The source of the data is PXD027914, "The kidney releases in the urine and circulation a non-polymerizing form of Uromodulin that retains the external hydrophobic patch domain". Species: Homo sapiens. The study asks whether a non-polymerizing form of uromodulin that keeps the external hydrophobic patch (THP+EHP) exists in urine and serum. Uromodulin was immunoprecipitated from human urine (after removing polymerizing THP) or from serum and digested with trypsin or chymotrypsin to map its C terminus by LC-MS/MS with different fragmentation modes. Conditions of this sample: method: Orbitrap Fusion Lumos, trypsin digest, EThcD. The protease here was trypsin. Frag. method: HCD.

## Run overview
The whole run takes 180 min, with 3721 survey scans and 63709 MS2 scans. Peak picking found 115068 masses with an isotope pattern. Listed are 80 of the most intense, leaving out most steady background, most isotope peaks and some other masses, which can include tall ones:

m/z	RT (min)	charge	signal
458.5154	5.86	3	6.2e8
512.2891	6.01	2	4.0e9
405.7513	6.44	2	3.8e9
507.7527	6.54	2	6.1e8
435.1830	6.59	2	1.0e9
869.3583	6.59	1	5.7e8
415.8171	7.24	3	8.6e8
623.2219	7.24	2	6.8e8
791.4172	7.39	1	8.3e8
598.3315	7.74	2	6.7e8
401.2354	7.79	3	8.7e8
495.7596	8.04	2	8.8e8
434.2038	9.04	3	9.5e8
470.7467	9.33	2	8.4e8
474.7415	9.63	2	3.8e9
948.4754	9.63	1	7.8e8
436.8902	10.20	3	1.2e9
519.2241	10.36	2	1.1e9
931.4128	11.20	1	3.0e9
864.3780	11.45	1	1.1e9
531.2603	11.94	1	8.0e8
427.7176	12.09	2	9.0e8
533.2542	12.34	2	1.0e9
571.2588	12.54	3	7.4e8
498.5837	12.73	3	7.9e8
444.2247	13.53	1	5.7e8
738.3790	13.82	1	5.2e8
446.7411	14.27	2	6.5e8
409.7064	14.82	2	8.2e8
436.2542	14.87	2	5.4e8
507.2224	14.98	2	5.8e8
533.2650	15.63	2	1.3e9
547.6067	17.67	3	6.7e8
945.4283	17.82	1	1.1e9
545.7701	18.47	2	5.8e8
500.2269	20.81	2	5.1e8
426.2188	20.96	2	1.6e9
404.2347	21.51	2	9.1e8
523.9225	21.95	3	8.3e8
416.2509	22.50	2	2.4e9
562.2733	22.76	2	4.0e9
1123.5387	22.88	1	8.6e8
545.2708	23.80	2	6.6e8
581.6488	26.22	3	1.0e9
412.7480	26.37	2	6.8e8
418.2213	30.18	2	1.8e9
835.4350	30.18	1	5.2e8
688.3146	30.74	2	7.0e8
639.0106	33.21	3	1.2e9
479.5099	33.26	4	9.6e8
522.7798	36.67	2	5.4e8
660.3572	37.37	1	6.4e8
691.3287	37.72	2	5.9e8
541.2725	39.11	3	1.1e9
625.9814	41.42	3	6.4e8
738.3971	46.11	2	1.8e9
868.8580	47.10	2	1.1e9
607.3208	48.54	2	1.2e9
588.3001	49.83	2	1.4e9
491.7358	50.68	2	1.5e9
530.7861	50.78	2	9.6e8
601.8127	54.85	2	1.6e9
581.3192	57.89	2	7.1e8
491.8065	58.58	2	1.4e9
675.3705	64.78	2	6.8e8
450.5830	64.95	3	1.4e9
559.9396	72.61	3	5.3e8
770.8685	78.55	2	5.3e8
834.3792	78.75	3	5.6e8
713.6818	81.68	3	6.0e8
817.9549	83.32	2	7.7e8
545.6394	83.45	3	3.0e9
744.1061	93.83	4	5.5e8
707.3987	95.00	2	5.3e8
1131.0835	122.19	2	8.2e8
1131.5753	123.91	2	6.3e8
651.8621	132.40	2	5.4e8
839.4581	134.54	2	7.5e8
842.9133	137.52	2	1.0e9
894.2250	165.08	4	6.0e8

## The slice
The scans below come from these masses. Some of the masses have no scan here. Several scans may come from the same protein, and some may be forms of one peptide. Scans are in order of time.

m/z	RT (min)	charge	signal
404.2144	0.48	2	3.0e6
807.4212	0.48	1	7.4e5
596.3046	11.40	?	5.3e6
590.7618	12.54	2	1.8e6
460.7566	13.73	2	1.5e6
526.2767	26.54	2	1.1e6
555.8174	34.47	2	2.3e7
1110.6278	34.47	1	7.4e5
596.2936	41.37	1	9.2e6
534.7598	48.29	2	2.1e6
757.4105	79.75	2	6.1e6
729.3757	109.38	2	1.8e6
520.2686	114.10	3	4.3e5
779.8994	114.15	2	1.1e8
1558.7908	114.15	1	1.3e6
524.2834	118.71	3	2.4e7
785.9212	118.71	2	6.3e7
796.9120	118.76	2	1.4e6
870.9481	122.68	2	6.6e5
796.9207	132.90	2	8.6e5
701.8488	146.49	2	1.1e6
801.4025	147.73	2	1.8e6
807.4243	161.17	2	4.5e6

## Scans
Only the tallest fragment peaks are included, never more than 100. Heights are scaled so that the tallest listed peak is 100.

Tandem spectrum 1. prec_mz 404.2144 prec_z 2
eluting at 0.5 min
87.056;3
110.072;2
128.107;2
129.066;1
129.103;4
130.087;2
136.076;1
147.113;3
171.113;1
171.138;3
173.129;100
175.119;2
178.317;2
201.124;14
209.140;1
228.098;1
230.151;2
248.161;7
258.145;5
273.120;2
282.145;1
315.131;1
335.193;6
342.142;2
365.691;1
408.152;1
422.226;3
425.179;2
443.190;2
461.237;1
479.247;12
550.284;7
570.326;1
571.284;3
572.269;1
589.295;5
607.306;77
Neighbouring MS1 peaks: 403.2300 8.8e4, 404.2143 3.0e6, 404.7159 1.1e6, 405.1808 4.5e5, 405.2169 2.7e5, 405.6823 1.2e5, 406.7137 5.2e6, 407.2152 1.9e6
Call: SLGAGSSTK
Certainty: confident, 99%
Also possible: none in contention
Annotated peaks: a_2 (173.129) | y_7 (607.306) | b_2 (201.124) | y_5 (479.247) | y_6 (550.284) | y_2 (248.161) | y_3 (335.193) | b_3 (258.145) | y_7-H2O (589.295) | y_1-H2O (129.103) | y_1 (147.113) | y_4 (422.226) | internal GAGS (273.120) | y_1-NH3 (130.087) | a_3 (230.151) | internal GA (129.066) | y_5-H2O (461.237) | internal LG (171.113)

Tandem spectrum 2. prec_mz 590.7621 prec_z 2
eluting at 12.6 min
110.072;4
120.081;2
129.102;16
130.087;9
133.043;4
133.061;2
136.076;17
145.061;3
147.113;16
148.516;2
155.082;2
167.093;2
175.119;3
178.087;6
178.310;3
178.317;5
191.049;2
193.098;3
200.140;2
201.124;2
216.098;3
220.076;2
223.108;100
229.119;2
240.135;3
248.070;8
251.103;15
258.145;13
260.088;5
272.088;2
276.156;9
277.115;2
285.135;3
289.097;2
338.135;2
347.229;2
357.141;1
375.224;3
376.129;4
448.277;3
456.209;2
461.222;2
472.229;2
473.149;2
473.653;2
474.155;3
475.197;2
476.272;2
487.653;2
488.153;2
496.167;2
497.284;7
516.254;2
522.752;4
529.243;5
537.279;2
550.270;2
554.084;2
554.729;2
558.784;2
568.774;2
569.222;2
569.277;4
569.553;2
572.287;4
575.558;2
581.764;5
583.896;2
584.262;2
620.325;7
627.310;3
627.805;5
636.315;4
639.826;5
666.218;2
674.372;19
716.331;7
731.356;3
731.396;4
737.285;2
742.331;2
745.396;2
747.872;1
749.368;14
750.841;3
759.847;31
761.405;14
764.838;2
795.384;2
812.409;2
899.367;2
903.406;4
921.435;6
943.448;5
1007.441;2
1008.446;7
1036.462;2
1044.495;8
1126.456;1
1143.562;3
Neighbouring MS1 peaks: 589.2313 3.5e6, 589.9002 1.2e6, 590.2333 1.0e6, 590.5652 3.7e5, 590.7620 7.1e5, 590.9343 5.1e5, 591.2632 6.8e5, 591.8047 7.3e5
Call: SGDC[+57.0215]SPETSLK
Certainty: confident, 99%
Also possible: none in contention
Annotated peaks: y_6 (674.372) | y_1 (147.113) | y_1-H2O (129.102) | y_7 (761.405) | y_1-NH3 (130.087) | y_8 (921.435) | b_3 (260.088) | Imm-C(cam) (133.043) | b_2 (145.061) | y_4 (448.277) | y_9 (1036.462) | y_3 (347.229) | y_8²⁺ (461.222)

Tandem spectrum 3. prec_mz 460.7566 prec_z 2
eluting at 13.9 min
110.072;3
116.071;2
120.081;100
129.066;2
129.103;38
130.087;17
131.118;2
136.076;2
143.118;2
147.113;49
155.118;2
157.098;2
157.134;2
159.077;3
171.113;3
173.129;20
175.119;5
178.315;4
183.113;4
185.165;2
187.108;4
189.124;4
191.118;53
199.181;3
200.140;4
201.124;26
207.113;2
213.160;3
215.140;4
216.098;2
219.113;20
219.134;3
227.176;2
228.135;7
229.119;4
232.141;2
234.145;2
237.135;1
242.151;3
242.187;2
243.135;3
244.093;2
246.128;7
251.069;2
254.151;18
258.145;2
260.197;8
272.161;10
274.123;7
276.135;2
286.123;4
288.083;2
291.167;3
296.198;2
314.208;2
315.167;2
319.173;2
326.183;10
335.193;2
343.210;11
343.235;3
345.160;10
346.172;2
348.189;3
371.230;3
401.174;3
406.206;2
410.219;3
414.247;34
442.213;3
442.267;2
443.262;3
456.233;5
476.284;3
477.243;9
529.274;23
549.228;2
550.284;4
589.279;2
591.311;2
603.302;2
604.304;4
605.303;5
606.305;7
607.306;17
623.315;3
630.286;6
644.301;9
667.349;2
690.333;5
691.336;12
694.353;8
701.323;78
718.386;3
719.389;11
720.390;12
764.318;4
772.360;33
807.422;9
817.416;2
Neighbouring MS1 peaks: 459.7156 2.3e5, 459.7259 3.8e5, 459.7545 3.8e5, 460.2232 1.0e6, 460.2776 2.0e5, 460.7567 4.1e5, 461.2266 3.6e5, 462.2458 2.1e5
Against scan 1, the neutral mass is about 113.08 Da heavier. The peaks in common include scan 1's y_1, y_3, y_6 and y_7. Moved by the same mass: that scan's b_2 to 314.208 (b_3 here), b_3 to 371.230 (b_4 here).
Call: LSLGAGSSTK
Certainty: confident, 99%
Also possible: none in contention
Annotated peaks: y_1 (147.113) | y_1-H2O (129.103) | b_2 (201.124) | a_2 (173.129) | y_7 (607.306) | y_1-NH3 (130.087) | y_8 (720.390) | y_9 (807.422) | b_2-H2O (183.113) | y_6 (550.284) | a_4 (343.235) | b_4 (371.230) | b_3-H2O (296.198) | b_3 (314.208) | b_5 (442.267) | y_3 (335.193)

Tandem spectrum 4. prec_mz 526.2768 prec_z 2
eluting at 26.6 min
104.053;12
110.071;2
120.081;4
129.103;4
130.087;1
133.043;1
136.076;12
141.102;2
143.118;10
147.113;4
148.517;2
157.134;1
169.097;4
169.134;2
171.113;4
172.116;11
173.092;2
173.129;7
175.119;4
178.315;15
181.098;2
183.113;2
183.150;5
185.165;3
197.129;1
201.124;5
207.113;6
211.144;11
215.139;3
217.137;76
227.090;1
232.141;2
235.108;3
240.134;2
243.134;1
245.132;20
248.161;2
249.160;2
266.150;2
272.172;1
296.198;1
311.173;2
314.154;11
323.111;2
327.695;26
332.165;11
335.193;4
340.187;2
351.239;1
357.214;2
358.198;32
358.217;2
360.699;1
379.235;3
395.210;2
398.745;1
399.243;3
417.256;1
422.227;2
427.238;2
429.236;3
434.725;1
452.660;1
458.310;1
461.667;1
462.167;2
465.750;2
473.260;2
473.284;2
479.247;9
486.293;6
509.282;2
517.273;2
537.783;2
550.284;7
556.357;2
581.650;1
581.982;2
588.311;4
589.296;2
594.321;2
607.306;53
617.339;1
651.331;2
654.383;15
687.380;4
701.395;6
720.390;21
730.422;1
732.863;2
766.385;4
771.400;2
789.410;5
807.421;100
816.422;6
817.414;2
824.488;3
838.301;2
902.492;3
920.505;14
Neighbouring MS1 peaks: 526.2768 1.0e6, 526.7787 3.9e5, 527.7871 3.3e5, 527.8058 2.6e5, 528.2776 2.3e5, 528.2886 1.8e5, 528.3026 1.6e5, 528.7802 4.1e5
Against scan 3, this peptide measures about 131.04 Da heavier. The peaks in common include that scan's y_1, y_3, y_6, y_7, y_8 and y_9. Shifted by that mass: scan 3's b_2 to 332.165 (b_3 here).
Call: MLSLGAGSSTK
Certainty: confident, 99%
Also possible: none in contention
Annotated peaks: y_9 (807.421) | a_2 (217.137) | y_7 (607.306) | y_8 (720.390) | b_2 (245.132) | y_10 (920.505) | Imm-M (104.053) | b_3 (332.165) | b_3-H2O (314.154) | internal LG-CO (143.118) | y_5 (479.247) | y_6 (550.284) | internal LS-CO (173.129) | internal LS (201.124) | y_9-H2O (789.410) | y_1-H2O (129.103) | y_3 (335.193) | internal LG (171.113) | y_1 (147.113) | y_10-H2O (902.492) | y_9-H2O²⁺ (395.210) | y_2 (248.161) | y_4 (422.227) | b_4-H2O (427.238) | internal LS-H2O (183.113) | parent-H2O²⁺ (517.273) | y_7-H2O (589.296) | y_8²⁺ (360.699) | y_1-NH3 (130.087)

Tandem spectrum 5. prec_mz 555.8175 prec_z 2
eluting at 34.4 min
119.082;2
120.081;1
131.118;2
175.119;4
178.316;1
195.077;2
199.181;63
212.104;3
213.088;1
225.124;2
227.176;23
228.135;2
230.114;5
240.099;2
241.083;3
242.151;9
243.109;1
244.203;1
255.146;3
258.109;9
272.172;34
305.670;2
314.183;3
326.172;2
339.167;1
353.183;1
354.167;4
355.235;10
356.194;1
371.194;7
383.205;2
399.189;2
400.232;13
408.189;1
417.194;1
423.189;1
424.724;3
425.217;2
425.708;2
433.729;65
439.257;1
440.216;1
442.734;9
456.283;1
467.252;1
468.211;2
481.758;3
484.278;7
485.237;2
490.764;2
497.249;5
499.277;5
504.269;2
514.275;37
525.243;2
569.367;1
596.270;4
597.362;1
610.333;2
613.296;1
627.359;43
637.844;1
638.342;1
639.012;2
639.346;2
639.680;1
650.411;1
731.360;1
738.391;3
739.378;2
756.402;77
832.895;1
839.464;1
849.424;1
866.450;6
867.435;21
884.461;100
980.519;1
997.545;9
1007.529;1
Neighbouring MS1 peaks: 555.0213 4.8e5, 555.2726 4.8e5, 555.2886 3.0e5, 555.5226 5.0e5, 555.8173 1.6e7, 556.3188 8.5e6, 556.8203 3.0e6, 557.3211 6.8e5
Call: LLQELNQPR
Certainty: confident, 99%
Also possible: none in contention
Annotated peaks: y_7 (884.461) | y_6 (756.402) | y_7-H2O²⁺ (433.729) | a_2 (199.181) | y_5 (627.359) | y_4 (514.275) | y_2 (272.172) | b_2 (227.176) | y_7-NH3 (867.435) | y_3 (400.232) | b_3 (355.235) | y_7²⁺ (442.734) | internal LQ (242.151) | internal QE (258.109) | y_8 (997.545) | b_4 (484.278) | internal LQE (371.194) | y_7-H2O (866.450) | internal QE-CO (230.114) | y_4-NH3 (497.249) | y_8²⁺ (499.277) | y_1 (175.119) | y_2-NH3 (255.146) | y_5²⁺ (314.183) | y_6-H2O (738.391) | y_8-NH3²⁺ (490.764) | internal QELN (485.237) | internal LN (228.135) | y_5-NH3 (610.333) | internal QE-H2O (240.099) | y_6-NH3 (739.378) | y_5-NH3²⁺ (305.670) | y_3-NH3 (383.205) | a_4 (456.283) | b_5 (597.362) | internal NQ (243.109) | internal LNQ (356.194) | internal LQE-H2O (353.183) | a_5 (569.367) | b_4-NH3 (467.252) | y_8-NH3 (980.519) | b_7 (839.464)

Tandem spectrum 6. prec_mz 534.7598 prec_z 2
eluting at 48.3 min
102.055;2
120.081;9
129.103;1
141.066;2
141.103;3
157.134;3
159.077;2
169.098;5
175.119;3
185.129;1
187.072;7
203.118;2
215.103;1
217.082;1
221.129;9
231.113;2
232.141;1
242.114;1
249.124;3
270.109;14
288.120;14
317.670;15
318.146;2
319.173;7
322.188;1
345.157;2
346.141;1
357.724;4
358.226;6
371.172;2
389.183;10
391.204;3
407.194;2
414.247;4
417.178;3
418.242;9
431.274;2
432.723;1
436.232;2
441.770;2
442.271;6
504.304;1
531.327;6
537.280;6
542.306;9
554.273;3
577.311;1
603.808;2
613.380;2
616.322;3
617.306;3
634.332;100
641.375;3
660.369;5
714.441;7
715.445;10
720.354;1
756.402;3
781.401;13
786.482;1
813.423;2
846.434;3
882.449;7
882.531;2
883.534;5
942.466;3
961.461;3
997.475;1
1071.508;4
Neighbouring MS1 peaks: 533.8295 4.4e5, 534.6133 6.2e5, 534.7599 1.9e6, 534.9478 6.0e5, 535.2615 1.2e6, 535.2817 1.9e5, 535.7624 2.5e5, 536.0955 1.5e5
Call: ADTFPTNFR
Certainty: confident, 99%
Also possible: none in contention
Annotated peaks: y_5 (634.332) | y_5²⁺ (317.670) | b_3-H2O (270.109) | b_3 (288.120) | y_6 (781.401) | internal TF-CO (221.129) | Imm-F (120.081) | y_7 (882.449) | b_2 (187.072) | y_4 (537.280) | b_4-H2O (417.178) | y_6²⁺ (391.204) | y_5-NH3 (617.306) | y_1 (175.119) | internal TF (249.124) | y_5-H2O (616.322) | a_2 (159.077) | internal TF-H2O (231.113) | y_3 (436.232) | internal DT (217.082) | y_8 (997.475) | y_7-H2O²⁺ (432.723) | y_2 (322.188)

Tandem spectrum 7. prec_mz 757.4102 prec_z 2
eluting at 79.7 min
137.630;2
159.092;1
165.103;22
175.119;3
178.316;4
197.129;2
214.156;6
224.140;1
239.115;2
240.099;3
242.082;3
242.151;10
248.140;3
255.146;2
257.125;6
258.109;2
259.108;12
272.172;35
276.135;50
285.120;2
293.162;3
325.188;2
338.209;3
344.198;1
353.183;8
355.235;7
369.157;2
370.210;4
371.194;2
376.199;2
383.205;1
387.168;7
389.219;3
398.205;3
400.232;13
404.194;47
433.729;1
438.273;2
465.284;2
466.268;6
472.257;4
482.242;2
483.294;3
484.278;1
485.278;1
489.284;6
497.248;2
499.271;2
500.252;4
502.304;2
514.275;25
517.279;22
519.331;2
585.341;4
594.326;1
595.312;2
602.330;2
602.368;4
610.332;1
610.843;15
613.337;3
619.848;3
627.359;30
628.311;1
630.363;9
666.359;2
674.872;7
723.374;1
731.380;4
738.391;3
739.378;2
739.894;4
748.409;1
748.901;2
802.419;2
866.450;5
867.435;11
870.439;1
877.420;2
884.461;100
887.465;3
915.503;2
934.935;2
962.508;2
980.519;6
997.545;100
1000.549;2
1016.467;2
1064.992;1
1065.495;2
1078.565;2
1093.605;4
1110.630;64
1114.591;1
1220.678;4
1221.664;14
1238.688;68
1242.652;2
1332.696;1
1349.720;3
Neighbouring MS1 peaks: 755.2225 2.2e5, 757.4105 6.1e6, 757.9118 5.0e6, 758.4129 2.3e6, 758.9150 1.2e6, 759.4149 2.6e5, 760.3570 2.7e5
Compared with scan 5, this peptide measures about 403.19 Da heavier. Shared peaks include scan 5's y_1, y_2, y_3, y_4, y_5, y_7, y_8 and y_8²⁺. Moved by the same mass: scan 5's b_2 to 630.363 (b_5 here), b_4 to 887.465 (b_7 here), b_5 to 1000.549 (b_8 here), b_7 to 1242.652 (b_10 here).
Call: FQQLLQELNQPR
Certainty: confident, 99%
Also possible: none in contention
Annotated peaks: y_7 (884.461) | y_8 (997.545) | y_10 (1238.688) | y_9 (1110.630) | b_2 (276.135) | b_3 (404.194) | y_2 (272.172) | y_5 (627.359) | y_4 (514.275) | b_4 (517.279) | y_10-H2O²⁺ (610.843) | y_10-NH3 (1221.664) | y_3 (400.232) | b_2-NH3 (259.108) | y_7-NH3 (867.435) | internal QL (242.151) | b_5 (630.363) | internal LQE-H2O (353.183) | b_3-NH3 (387.168) | internal QLL (355.235) | y_11-H2O²⁺ (674.872) | internal QL-CO (214.156) | internal QQ (257.125) | a_4 (489.284) | y_8-NH3 (980.519) | y_7-H2O (866.450) | b_4-NH3 (500.252) | a_5 (602.368) | y_9-NH3 (1093.605) | internal QQL (370.210) | y_10-H2O (1220.678) | y_1 (175.119) | b_7 (887.465) | y_11-NH3 (1349.720) | internal QQLL (483.294) | b_5-NH3 (613.337) | a_2 (248.140) | y_10²⁺ (619.848) | y_6-H2O (738.391) | internal QE-H2O (240.099) | b_8 (1000.549) | y_2-NH3 (255.146) | b_10 (1242.652) | internal LQE (371.194) | a_3 (376.199) | y_6-NH3 (739.378) | y_8²⁺ (499.271) | parent-NH3²⁺ (748.901) | internal QE (258.109) | y_4-NH3 (497.248) | y_7-H2O²⁺ (433.729) | y_3-NH3 (383.205) | internal LLQE (484.278) | y_5-NH3 (610.332) | b_7-NH3 (870.439) | b_9 (1114.591) | parent-H2O²⁺ (748.409)

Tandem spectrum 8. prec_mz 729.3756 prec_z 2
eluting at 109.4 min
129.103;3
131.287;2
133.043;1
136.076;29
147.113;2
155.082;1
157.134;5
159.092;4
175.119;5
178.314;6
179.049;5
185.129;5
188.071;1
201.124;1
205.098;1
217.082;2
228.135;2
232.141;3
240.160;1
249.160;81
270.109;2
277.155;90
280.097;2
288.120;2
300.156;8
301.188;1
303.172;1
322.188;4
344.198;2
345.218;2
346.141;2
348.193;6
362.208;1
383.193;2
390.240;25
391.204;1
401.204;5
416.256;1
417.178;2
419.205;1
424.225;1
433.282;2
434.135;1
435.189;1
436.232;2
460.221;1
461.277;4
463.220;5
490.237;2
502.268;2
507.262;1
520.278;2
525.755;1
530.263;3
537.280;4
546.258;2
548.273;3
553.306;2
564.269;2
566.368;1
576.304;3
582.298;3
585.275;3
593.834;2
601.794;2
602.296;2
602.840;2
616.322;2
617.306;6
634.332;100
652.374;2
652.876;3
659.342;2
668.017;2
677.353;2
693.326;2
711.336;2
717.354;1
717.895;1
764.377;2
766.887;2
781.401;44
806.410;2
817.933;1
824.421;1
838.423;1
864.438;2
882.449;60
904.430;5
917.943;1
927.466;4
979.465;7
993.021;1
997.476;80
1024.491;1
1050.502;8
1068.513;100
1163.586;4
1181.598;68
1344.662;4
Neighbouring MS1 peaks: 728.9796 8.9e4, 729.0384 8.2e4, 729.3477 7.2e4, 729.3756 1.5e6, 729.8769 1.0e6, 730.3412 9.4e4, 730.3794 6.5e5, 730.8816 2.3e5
Relative to scan 6, the neutral mass is about 389.23 Da heavier. Recurring here: scan 6's y_2, y_3, y_4, y_5, y_6, y_6²⁺, y_7 and y_8. Shifted by that mass: scan 6's b_2 to 576.304 (b_5 here), b_3 to 677.353 (b_6 here).
Call: LYLADTFPTNFR
Certainty: confident, 99%
Also possible: none in contention
Annotated peaks: y_9 (1068.513) | y_5 (634.332) | b_2 (277.155) | a_2 (249.160) | y_8 (997.476) | y_10 (1181.598) | y_7 (882.449) | y_6 (781.401) | Imm-Y (136.076) | b_3 (390.240) | internal LAD (300.156) | y_9-H2O (1050.502) | y_8-H2O (979.465) | y_5-NH3 (617.306) | internal YLA (348.193) | internal YLAD (463.220) | internal LA (185.129) | y_1 (175.119) | internal LADT (401.204) | internal LA-CO (157.134) | y_10-H2O (1163.586) | y_11 (1344.662) | y_4 (537.280) | b_4 (461.277) | y_2 (322.188) | y_10-H2O²⁺ (582.298) | b_5 (576.304) | b_6 (677.353) | internal ADT (288.120) | y_6-NH3 (764.377) | b_7-H2O (806.410) | y_3 (436.232) | internal DT (217.082) | y_7-H2O (864.438) | b_6-H2O (659.342) | y_5-H2O (616.322) | a_4 (433.282) | internal ADT-H2O (270.109) | y_8-H2O²⁺ (490.237) | b_7 (824.421) | y_6²⁺ (391.204) | internal FPTN (460.221) | y_9-H2O²⁺ (525.755) | internal ADTF (435.189) | y_3-NH3 (419.205)

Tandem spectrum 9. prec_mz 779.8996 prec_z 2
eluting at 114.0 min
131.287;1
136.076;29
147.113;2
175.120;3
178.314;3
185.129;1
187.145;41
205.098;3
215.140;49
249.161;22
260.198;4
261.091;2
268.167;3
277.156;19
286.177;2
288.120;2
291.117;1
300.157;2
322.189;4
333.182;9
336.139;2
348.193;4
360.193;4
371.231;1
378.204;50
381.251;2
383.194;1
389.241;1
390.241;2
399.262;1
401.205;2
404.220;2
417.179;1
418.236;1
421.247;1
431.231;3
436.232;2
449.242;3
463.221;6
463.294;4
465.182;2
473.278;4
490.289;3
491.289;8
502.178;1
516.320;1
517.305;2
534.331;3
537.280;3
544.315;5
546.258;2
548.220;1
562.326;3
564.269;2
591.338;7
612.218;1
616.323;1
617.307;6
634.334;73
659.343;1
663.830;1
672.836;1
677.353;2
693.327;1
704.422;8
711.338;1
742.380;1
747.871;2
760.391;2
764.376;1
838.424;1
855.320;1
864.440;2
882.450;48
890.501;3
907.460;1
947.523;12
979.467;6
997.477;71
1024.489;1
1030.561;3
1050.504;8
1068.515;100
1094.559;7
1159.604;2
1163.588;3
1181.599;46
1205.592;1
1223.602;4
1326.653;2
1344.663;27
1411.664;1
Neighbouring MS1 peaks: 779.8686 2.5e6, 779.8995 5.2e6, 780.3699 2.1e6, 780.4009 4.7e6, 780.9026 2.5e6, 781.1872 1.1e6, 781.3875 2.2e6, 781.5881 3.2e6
Relative to scan 8, the neutral mass is about 101.05 Da heavier. Recurring here: scan 8's y_3, y_4, y_5, y_7, y_8, y_9, y_10 and y_11. Moved by the same mass: that scan's b_2 to 378.204 (b_3 here), b_3 to 491.289 (b_4 here), b_4 to 562.326 (b_5 here), b_5 to 677.353 (b_6 here).
Call: TLYLADTFPTNFR
Certainty: confident, 99%
Also possible: none in contention
Annotated peaks: y_9 (1068.515) | y_5 (634.334) | y_8 (997.477) | b_3 (378.204) | b_2 (215.140) | y_7 (882.450) | y_10 (1181.599) | a_2 (187.145) | Imm-Y (136.076) | y_11 (1344.663) | internal LY-CO (249.161) | internal LY (277.156) | b_4 (491.289) | y_9-H2O (1050.504) | internal YLAD (463.221) | y_5-NH3 (617.307) | y_8-H2O (979.467) | b_5-H2O (544.315) | b_3-H2O (360.193) | internal YLA (348.193) | y_2 (322.189) | a_4 (463.294) | b_4-H2O (473.278) | y_1 (175.120) | b_5 (562.326) | y_4 (537.280) | y_10-H2O (1163.588) | a_5 (534.331) | internal LYL (390.241) | y_3 (436.232) | b_7-H2O (760.391) | internal LAD (300.157) | b_6 (677.353) | internal ADT (288.120) | y_11-H2O (1326.653) | y_7-H2O (864.440) | internal LADT (401.205) | b_8-H2O (907.460) | y_6-NH3 (764.376) | y_11-H2O²⁺ (663.830) | y_5-H2O (616.323) | internal LA (185.129) | b_6-H2O (659.343) | y_11²⁺ (672.836)

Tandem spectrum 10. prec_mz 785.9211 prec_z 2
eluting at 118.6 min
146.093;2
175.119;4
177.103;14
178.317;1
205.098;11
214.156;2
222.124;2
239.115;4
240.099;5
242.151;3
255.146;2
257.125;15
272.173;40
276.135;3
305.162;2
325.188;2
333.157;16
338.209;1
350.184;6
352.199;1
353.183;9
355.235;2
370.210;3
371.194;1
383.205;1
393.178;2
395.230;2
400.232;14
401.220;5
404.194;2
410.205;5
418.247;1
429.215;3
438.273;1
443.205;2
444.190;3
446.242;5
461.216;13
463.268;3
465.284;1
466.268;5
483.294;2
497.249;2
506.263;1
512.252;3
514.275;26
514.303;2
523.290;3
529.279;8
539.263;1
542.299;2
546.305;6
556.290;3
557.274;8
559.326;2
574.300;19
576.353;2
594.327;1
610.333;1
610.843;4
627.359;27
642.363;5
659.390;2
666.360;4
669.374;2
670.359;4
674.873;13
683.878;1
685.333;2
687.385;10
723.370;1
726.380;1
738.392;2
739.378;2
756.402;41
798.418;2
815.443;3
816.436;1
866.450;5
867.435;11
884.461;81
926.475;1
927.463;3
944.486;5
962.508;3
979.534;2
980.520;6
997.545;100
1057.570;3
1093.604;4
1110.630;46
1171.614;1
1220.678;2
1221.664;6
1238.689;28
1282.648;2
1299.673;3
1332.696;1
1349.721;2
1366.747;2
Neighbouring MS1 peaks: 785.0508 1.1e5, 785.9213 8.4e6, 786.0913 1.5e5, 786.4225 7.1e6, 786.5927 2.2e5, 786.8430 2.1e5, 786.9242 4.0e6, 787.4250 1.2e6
Against scan 7, the neutral mass is about 57.02 Da heavier. Recurring here: scan 7's y_2, y_3, y_4, y_5, y_7, y_8, y_9 and y_10. Moved by the same mass: scan 7's b_2 to 333.157 (b_3 here), b_3 to 461.216 (b_4 here), b_4 to 574.300 (b_5 here), b_5 to 687.385 (b_6 here), b_7 to 944.486 (b_8 here).
Call: GFQQLLQELNQPR
Certainty: confident, 99%
Also possible: none in contention
Annotated peaks: y_8 (997.545) | y_7 (884.461) | y_9 (1110.630) | y_6 (756.402) | y_2 (272.173) | y_10 (1238.689) | y_5 (627.359) | y_4 (514.275) | b_5 (574.300) | b_3 (333.157) | internal QQ (257.125) | y_3 (400.232) | a_2 (177.103) | y_11-H2O²⁺ (674.873) | b_4 (461.216) | b_2 (205.098) | y_7-NH3 (867.435) | b_6 (687.385) | internal LQE-H2O (353.183) | b_5-NH3 (557.274) | y_10-NH3 (1221.664) | a_5 (546.305) | y_8-NH3 (980.520) | y_7-H2O (866.450) | b_8 (944.486) | b_6-NH3 (670.359) | y_10-H2O²⁺ (610.843) | y_9-NH3 (1093.604) | y_1 (175.119) | b_5-H2O (556.290) | b_4-NH3 (444.190) | internal QL (242.151) | internal FQ (276.135) | b_7 (815.443) | internal QQL (370.210) | b_11 (1299.673) | b_9 (1057.570) | b_8-NH3 (927.463) | y_2-NH3 (255.146) | y_11-NH3 (1349.721) | a_6 (659.390) | internal QLL (355.235) | b_6-H2O (669.374) | y_11 (1366.747) | internal FQQ (404.194) | b_4-H2O (443.205) | y_6-H2O (738.392) | b_7-NH3 (798.418) | internal QQLL (483.294) | y_6-NH3 (739.378) | y_4-NH3 (497.249) | internal QL-CO (214.156) | b_11-NH3 (1282.648) | y_8-H2O (979.534) | y_10-H2O (1220.678) | a_3 (305.162) | y_3-NH3 (383.205) | b_8-H2O (926.475) | internal LQE (371.194) | y_5-NH3 (610.333) | b_10 (1171.614) | y_11²⁺ (683.878)

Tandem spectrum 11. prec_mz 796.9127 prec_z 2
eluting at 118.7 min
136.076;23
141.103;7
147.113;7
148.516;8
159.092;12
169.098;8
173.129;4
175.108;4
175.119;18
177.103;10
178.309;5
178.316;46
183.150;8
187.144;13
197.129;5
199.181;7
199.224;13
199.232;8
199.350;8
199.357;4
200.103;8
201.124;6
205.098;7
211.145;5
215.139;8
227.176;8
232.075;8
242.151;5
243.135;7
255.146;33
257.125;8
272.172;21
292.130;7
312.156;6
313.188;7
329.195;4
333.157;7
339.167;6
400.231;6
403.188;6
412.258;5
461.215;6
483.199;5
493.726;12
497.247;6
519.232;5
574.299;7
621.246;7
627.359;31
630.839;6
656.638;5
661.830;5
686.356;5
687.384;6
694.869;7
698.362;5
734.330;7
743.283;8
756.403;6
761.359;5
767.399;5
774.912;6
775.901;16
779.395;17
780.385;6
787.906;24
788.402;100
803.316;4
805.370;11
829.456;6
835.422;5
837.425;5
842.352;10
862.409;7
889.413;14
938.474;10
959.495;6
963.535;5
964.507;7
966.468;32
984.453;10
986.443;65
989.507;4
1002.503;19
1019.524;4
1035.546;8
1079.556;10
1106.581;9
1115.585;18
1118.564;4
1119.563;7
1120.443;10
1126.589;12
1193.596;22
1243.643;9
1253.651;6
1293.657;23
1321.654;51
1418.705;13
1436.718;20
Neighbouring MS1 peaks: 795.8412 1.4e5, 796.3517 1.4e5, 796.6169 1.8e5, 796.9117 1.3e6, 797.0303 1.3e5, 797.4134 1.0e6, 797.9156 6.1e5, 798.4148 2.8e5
Call: none found

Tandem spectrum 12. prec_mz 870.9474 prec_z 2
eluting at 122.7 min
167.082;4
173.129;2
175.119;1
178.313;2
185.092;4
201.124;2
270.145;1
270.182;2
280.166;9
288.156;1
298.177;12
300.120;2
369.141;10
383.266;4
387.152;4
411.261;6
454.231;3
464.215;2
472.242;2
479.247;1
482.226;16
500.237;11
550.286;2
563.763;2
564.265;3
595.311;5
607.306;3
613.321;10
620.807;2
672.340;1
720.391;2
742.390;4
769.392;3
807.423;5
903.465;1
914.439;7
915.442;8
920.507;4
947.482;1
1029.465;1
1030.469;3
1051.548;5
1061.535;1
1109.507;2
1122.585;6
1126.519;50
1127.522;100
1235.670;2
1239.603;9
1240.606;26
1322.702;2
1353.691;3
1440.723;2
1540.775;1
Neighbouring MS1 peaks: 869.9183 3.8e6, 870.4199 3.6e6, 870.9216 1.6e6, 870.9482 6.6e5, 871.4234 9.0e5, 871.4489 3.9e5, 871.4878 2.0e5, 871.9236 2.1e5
Relative to scan 4, this peptide measures about 689.34 Da heavier. Shared peaks include scan 4's y_5, y_6, y_7, y_8, y_9 and y_10.
Call: SISMSLAMLSLGAGSSTK
Certainty: probable, 90%
Also possible: none in contention
Annotated peaks: y_12 (1122.585) | y_9 (807.423) | y_11 (1051.548) | y_10 (920.507) | y_7 (607.306) | y_14 (1322.702) | b_2 (201.124) | y_13 (1235.670) | a_2 (173.129) | y_6 (550.286) | y_8 (720.391) | b_3 (288.156) | b_3-H2O (270.145) | b_7-H2O (672.340) | y_5 (479.247) | y_16 (1540.775)

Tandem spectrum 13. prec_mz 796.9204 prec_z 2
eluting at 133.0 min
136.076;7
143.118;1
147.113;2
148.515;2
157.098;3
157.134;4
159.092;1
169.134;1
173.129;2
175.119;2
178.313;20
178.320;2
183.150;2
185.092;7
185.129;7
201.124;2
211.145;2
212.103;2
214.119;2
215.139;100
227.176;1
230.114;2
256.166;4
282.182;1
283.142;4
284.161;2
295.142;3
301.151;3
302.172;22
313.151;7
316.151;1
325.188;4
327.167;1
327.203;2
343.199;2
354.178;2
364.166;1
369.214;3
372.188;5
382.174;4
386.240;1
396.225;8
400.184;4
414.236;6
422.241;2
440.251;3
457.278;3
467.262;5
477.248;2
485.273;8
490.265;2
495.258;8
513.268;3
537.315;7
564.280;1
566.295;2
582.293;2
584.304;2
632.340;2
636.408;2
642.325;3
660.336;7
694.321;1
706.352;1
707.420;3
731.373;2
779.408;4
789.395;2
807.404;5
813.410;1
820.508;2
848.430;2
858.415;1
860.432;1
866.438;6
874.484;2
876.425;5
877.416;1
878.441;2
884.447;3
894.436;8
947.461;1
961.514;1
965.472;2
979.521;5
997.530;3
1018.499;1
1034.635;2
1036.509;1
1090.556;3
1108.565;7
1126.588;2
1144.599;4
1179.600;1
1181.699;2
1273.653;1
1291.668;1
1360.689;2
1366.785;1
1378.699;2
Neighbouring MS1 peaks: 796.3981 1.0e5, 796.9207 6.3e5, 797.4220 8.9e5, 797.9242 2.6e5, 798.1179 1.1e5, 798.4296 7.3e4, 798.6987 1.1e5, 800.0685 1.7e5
Call: ALASAAPSQSIFFSPV
Certainty: confident, 99%
Also possible: none in contention
Annotated peaks: y_2 (215.139) | y_3 (302.172) | b_5-H2O (396.225) | b_6 (485.273) | internal SIFF (495.258) | internal PSQSIF (660.336) | y_10 (1108.565) | internal PSQ (313.151) | internal PS (185.092) | b_2 (185.129) | b_5 (414.236) | b_10-H2O (866.438) | b_11-H2O (979.521) | b_6-H2O (467.262) | internal PSQS (400.184) | b_12 (1144.599) | b_4-H2O (325.188) | b_3 (256.166) | internal FFS (382.174) | a_2 (157.134) | b_9-H2O (779.408) | internal PSQ-H2O (295.142) | internal PS-CO (157.098) | b_10 (884.447) | b_11 (997.530) | a_6 (457.278) | internal PSQSI (513.268) | internal ASAA (301.151) | y_10-H2O (1090.556) | y_3-H2O (284.161) | b_4 (343.199) | b_14-H2O (1360.689) | internal ASA (230.114) | internal SI (201.124) | internal ASA-H2O (212.103) | internal SI-CO (173.129) | b_14 (1378.699) | b_12-H2O (1126.588) | internal SAAP (327.167) | a_5 (386.240) | internal FFS-H2O (364.166) | y_11 (1179.600) | b_13 (1291.668) | b_13-H2O (1273.653)

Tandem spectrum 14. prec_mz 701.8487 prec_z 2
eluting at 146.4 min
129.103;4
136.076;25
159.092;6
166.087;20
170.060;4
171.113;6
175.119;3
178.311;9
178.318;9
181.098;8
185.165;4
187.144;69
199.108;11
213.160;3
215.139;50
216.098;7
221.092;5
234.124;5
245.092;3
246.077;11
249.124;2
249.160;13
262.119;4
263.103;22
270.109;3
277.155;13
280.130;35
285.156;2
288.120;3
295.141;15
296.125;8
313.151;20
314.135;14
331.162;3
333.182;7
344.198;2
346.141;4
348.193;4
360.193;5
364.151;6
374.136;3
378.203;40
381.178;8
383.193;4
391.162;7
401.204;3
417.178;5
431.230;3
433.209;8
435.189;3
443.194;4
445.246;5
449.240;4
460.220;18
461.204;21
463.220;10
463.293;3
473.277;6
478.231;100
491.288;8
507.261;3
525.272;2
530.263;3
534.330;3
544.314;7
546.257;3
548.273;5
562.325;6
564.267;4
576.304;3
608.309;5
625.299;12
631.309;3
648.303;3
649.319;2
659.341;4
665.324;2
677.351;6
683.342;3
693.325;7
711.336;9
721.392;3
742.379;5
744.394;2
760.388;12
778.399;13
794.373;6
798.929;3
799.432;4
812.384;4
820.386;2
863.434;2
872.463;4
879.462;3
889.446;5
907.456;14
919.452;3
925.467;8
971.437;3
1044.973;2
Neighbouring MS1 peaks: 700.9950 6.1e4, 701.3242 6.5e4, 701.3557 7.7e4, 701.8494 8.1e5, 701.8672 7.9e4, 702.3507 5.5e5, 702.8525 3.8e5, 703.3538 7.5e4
Relative to scan 9, this peptide measures about 156.10 Da lighter. Recurring here: scan 9's b_2, b_3, b_4, b_5 and b_6. Moved by the same mass: that scan's y_2 to 166.087 (y_1 here), y_3 to 280.130 (y_2 here), y_4 to 381.178 (y_3 here), y_5 to 478.231 (y_4 here).
Call: TLYLADTFPTNF
Certainty: confident, 99%
Also possible: none in contention
Annotated peaks: y_4 (478.231) | a_2 (187.144) | b_2 (215.139) | b_3 (378.203) | y_2 (280.130) | Imm-Y (136.076) | y_2-NH3 (263.103) | y_4-NH3 (461.204) | y_1 (166.087) | internal PTN (313.151) | y_4-H2O (460.220) | internal PTN-H2O (295.141) | b_8-H2O (907.456) | internal LY (277.155) | b_7 (778.399) | internal LY-CO (249.160) | b_7-H2O (760.388) | y_5 (625.299) | internal PT (199.108) | internal YLAD (463.220) | y_3 (381.178) | b_4 (491.288) | b_8 (925.467) | internal PT-H2O (181.098) | internal TN (216.098) | b_5-H2O (544.314) | internal PT-CO (171.113) | b_6 (677.351) | b_4-H2O (473.277) | y_3-NH3 (364.151) | b_5 (562.325) | b_3-H2O (360.193) | b_6-H2O (659.341) | y_2-H2O (262.119) | internal YLA (348.193) | internal ADT (288.120) | internal ADT-H2O (270.109) | a_5 (534.330) | a_4 (463.293) | internal LADT (401.204) | internal ADTF (435.189) | internal TF (249.124)

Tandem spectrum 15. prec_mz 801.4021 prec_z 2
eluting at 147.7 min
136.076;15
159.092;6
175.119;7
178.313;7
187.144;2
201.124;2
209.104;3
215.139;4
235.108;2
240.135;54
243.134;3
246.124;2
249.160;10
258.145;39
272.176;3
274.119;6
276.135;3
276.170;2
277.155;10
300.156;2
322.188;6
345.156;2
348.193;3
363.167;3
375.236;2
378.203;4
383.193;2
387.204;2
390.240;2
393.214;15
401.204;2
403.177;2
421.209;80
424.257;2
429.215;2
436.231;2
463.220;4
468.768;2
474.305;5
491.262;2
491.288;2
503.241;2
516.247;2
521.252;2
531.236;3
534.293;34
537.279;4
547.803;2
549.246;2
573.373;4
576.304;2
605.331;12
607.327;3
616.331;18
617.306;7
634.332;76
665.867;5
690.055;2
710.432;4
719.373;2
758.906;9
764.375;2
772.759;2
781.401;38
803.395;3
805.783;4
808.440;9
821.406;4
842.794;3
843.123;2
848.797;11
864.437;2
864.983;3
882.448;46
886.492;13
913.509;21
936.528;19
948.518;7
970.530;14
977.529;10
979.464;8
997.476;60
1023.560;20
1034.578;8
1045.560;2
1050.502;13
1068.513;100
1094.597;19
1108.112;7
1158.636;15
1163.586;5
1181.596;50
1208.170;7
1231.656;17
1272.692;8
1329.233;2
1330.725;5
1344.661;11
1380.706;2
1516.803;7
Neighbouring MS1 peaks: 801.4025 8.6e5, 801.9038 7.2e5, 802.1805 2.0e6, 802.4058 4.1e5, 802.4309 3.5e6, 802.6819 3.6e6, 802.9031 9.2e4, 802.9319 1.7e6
Compared with scan 9, the neutral mass is about 43.01 Da heavier. Shared peaks include that scan's y_3, y_4, y_5, y_7, y_8, y_9, y_10 and y_11. Shifted by that mass: that scan's b_2 to 258.145, b_3 to 421.209, b_4 to 534.293, b_5 to 605.331.
Call: [+43.0058]-TLYLADTFPTNFR
Certainty: probable, 90%
Also possible: none in contention
Annotated peaks: y_9 (1068.513) | b_3 (421.209) | y_5 (634.332) | y_8 (997.476) | b_2-H2O (240.135) | y_10 (1181.596) | y_7 (882.448) | b_2 (258.145) | y_6 (781.401) | b_4 (534.293) | Imm-Y (136.076) | a_3 (393.214) | y_9-H2O (1050.502) | b_5 (605.331) | y_11 (1344.661) | internal LY (277.155) | internal LY-CO (249.160) | y_8-H2O (979.464) | y_5-NH3 (617.306) | y_1 (175.119) | y_2 (322.188) | y_10-H2O (1163.586) | y_4 (537.279) | internal YLAD (463.220) | b_7 (821.406) | b_7-H2O (803.395) | internal TNF (363.167) | internal YLA (348.193) | internal LYL (390.240) | y_6-NH3 (764.375) | y_7-H2O (864.437) | y_3 (436.231) | internal TNF-H2O (345.156) | internal LADT (401.204) | internal LAD (300.156)

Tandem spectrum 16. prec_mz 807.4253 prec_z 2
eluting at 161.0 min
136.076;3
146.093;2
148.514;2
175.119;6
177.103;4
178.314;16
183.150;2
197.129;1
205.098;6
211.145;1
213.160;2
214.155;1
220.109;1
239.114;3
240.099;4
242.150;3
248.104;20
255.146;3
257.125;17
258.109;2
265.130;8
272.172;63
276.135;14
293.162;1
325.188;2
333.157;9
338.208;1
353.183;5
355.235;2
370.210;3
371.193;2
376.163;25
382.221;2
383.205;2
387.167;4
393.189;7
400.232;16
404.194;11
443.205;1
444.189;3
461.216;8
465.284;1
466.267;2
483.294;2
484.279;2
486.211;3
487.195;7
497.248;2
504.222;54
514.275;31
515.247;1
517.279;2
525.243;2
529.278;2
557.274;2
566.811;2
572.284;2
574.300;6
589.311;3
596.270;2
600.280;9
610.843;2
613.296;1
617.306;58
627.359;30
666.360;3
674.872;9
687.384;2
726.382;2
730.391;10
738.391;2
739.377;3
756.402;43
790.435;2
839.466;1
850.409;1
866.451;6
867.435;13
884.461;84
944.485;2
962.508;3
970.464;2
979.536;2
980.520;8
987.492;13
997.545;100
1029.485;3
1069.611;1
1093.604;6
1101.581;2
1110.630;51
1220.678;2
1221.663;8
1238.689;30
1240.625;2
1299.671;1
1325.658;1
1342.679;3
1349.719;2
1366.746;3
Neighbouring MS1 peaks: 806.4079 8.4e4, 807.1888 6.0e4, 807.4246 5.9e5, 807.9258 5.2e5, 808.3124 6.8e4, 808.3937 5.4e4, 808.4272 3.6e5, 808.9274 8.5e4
Relative to scan 10, this peptide measures about 43.01 Da heavier. Recurring here: scan 10's y_4, y_5, y_6, y_7, y_8, y_9, y_10 and y_11. Shifted by that mass: that scan's b_2 to 248.104, b_3 to 376.163, b_4 to 504.222, b_5 to 617.306, b_6 to 730.391.
Call: [+43.0058]-GFQQLLQELNQPR
Certainty: probable, 85%
Also possible: none in contention
Annotated peaks: y_8 (997.545) | y_7 (884.461) | y_2 (272.172) | b_5 (617.306) | b_4 (504.222) | y_9 (1110.630) | y_6 (756.402) | y_4 (514.275) | y_10 (1238.689) | y_5 (627.359) | b_3 (376.163) | b_2 (248.104) | internal QQ (257.125) | y_3 (400.232) | internal FQ (276.135) | b_8 (987.492) | y_7-NH3 (867.435) | internal FQQ (404.194) | b_6 (730.391) | y_11-H2O²⁺ (674.872) | b_5-NH3 (600.280) | y_10-NH3 (1221.663) | y_8-NH3 (980.520) | b_4-NH3 (487.195) | y_7-H2O (866.451) | y_9-NH3 (1093.604) | y_1 (175.119) | internal LQE-H2O (353.183) | internal QE-H2O (240.099) | b_11 (1342.679) | internal QL (242.150) | b_4-H2O (486.211) | y_2-NH3 (255.146) | internal QQL (370.210) | a_5 (589.311) | y_11 (1366.746) | y_6-NH3 (739.377) | internal QLL (355.235) | y_10-H2O²⁺ (610.843) | y_6-H2O (738.391) | y_8-H2O (979.536) | internal QQLL (483.294) | internal LQE (371.193) | y_10-H2O (1220.678) | y_4-NH3 (497.248) | y_11-NH3 (1349.719) | y_3-NH3 (383.205) | internal LLQE (484.279) | b_8-NH3 (970.464) | y_3-H2O (382.221) | internal QE (258.109) | internal FQQL (517.279) | internal QL-CO (214.155) | b_11-NH3 (1325.658) | a_2 (220.109)

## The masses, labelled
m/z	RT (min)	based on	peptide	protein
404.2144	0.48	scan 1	SLGAGSSTK	SERPINA5
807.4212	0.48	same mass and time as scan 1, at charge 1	SLGAGSSTK	SERPINA5
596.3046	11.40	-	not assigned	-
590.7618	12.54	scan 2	SGDC[+57.0215]SPETSLK	CD160
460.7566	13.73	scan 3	LSLGAGSSTK	SERPINA5
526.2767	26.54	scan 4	MLSLGAGSSTK	SERPINA5
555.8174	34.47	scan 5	LLQELNQPR	SERPINA5
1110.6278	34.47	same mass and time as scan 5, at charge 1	LLQELNQPR	SERPINA5
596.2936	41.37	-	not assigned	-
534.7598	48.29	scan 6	ADTFPTNFR	SERPINA5
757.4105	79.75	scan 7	FQQLLQELNQPR	SERPINA5
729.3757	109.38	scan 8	LYLADTFPTNFR	SERPINA5
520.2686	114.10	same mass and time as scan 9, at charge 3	TLYLADTFPTNFR	SERPINA5
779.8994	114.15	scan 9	TLYLADTFPTNFR	SERPINA5
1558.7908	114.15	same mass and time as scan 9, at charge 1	TLYLADTFPTNFR	SERPINA5
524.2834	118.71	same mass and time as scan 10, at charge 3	GFQQLLQELNQPR	SERPINA5
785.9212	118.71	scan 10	GFQQLLQELNQPR	SERPINA5
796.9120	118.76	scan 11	not assigned	-
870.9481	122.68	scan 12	SISMSLAMLSLGAGSSTK	SERPINA5
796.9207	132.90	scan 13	ALASAAPSQSIFFSPV	SERPINA5
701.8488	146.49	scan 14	TLYLADTFPTNF	SERPINA5
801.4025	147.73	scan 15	[+43.0058]-TLYLADTFPTNFR	SERPINA5
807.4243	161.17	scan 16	[+43.0058]-GFQQLLQELNQPR	SERPINA5

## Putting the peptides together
- Scans 1, 3, 4, 5, 6, 7, 8, 9, 10, 12, 13, 14, 15 and 16: 12 peptides of Plasma serine protease inhibitor (SERPINA5, P05154). These scans cover residues 55-88, 110-122 and 151-163 of its 406 residues.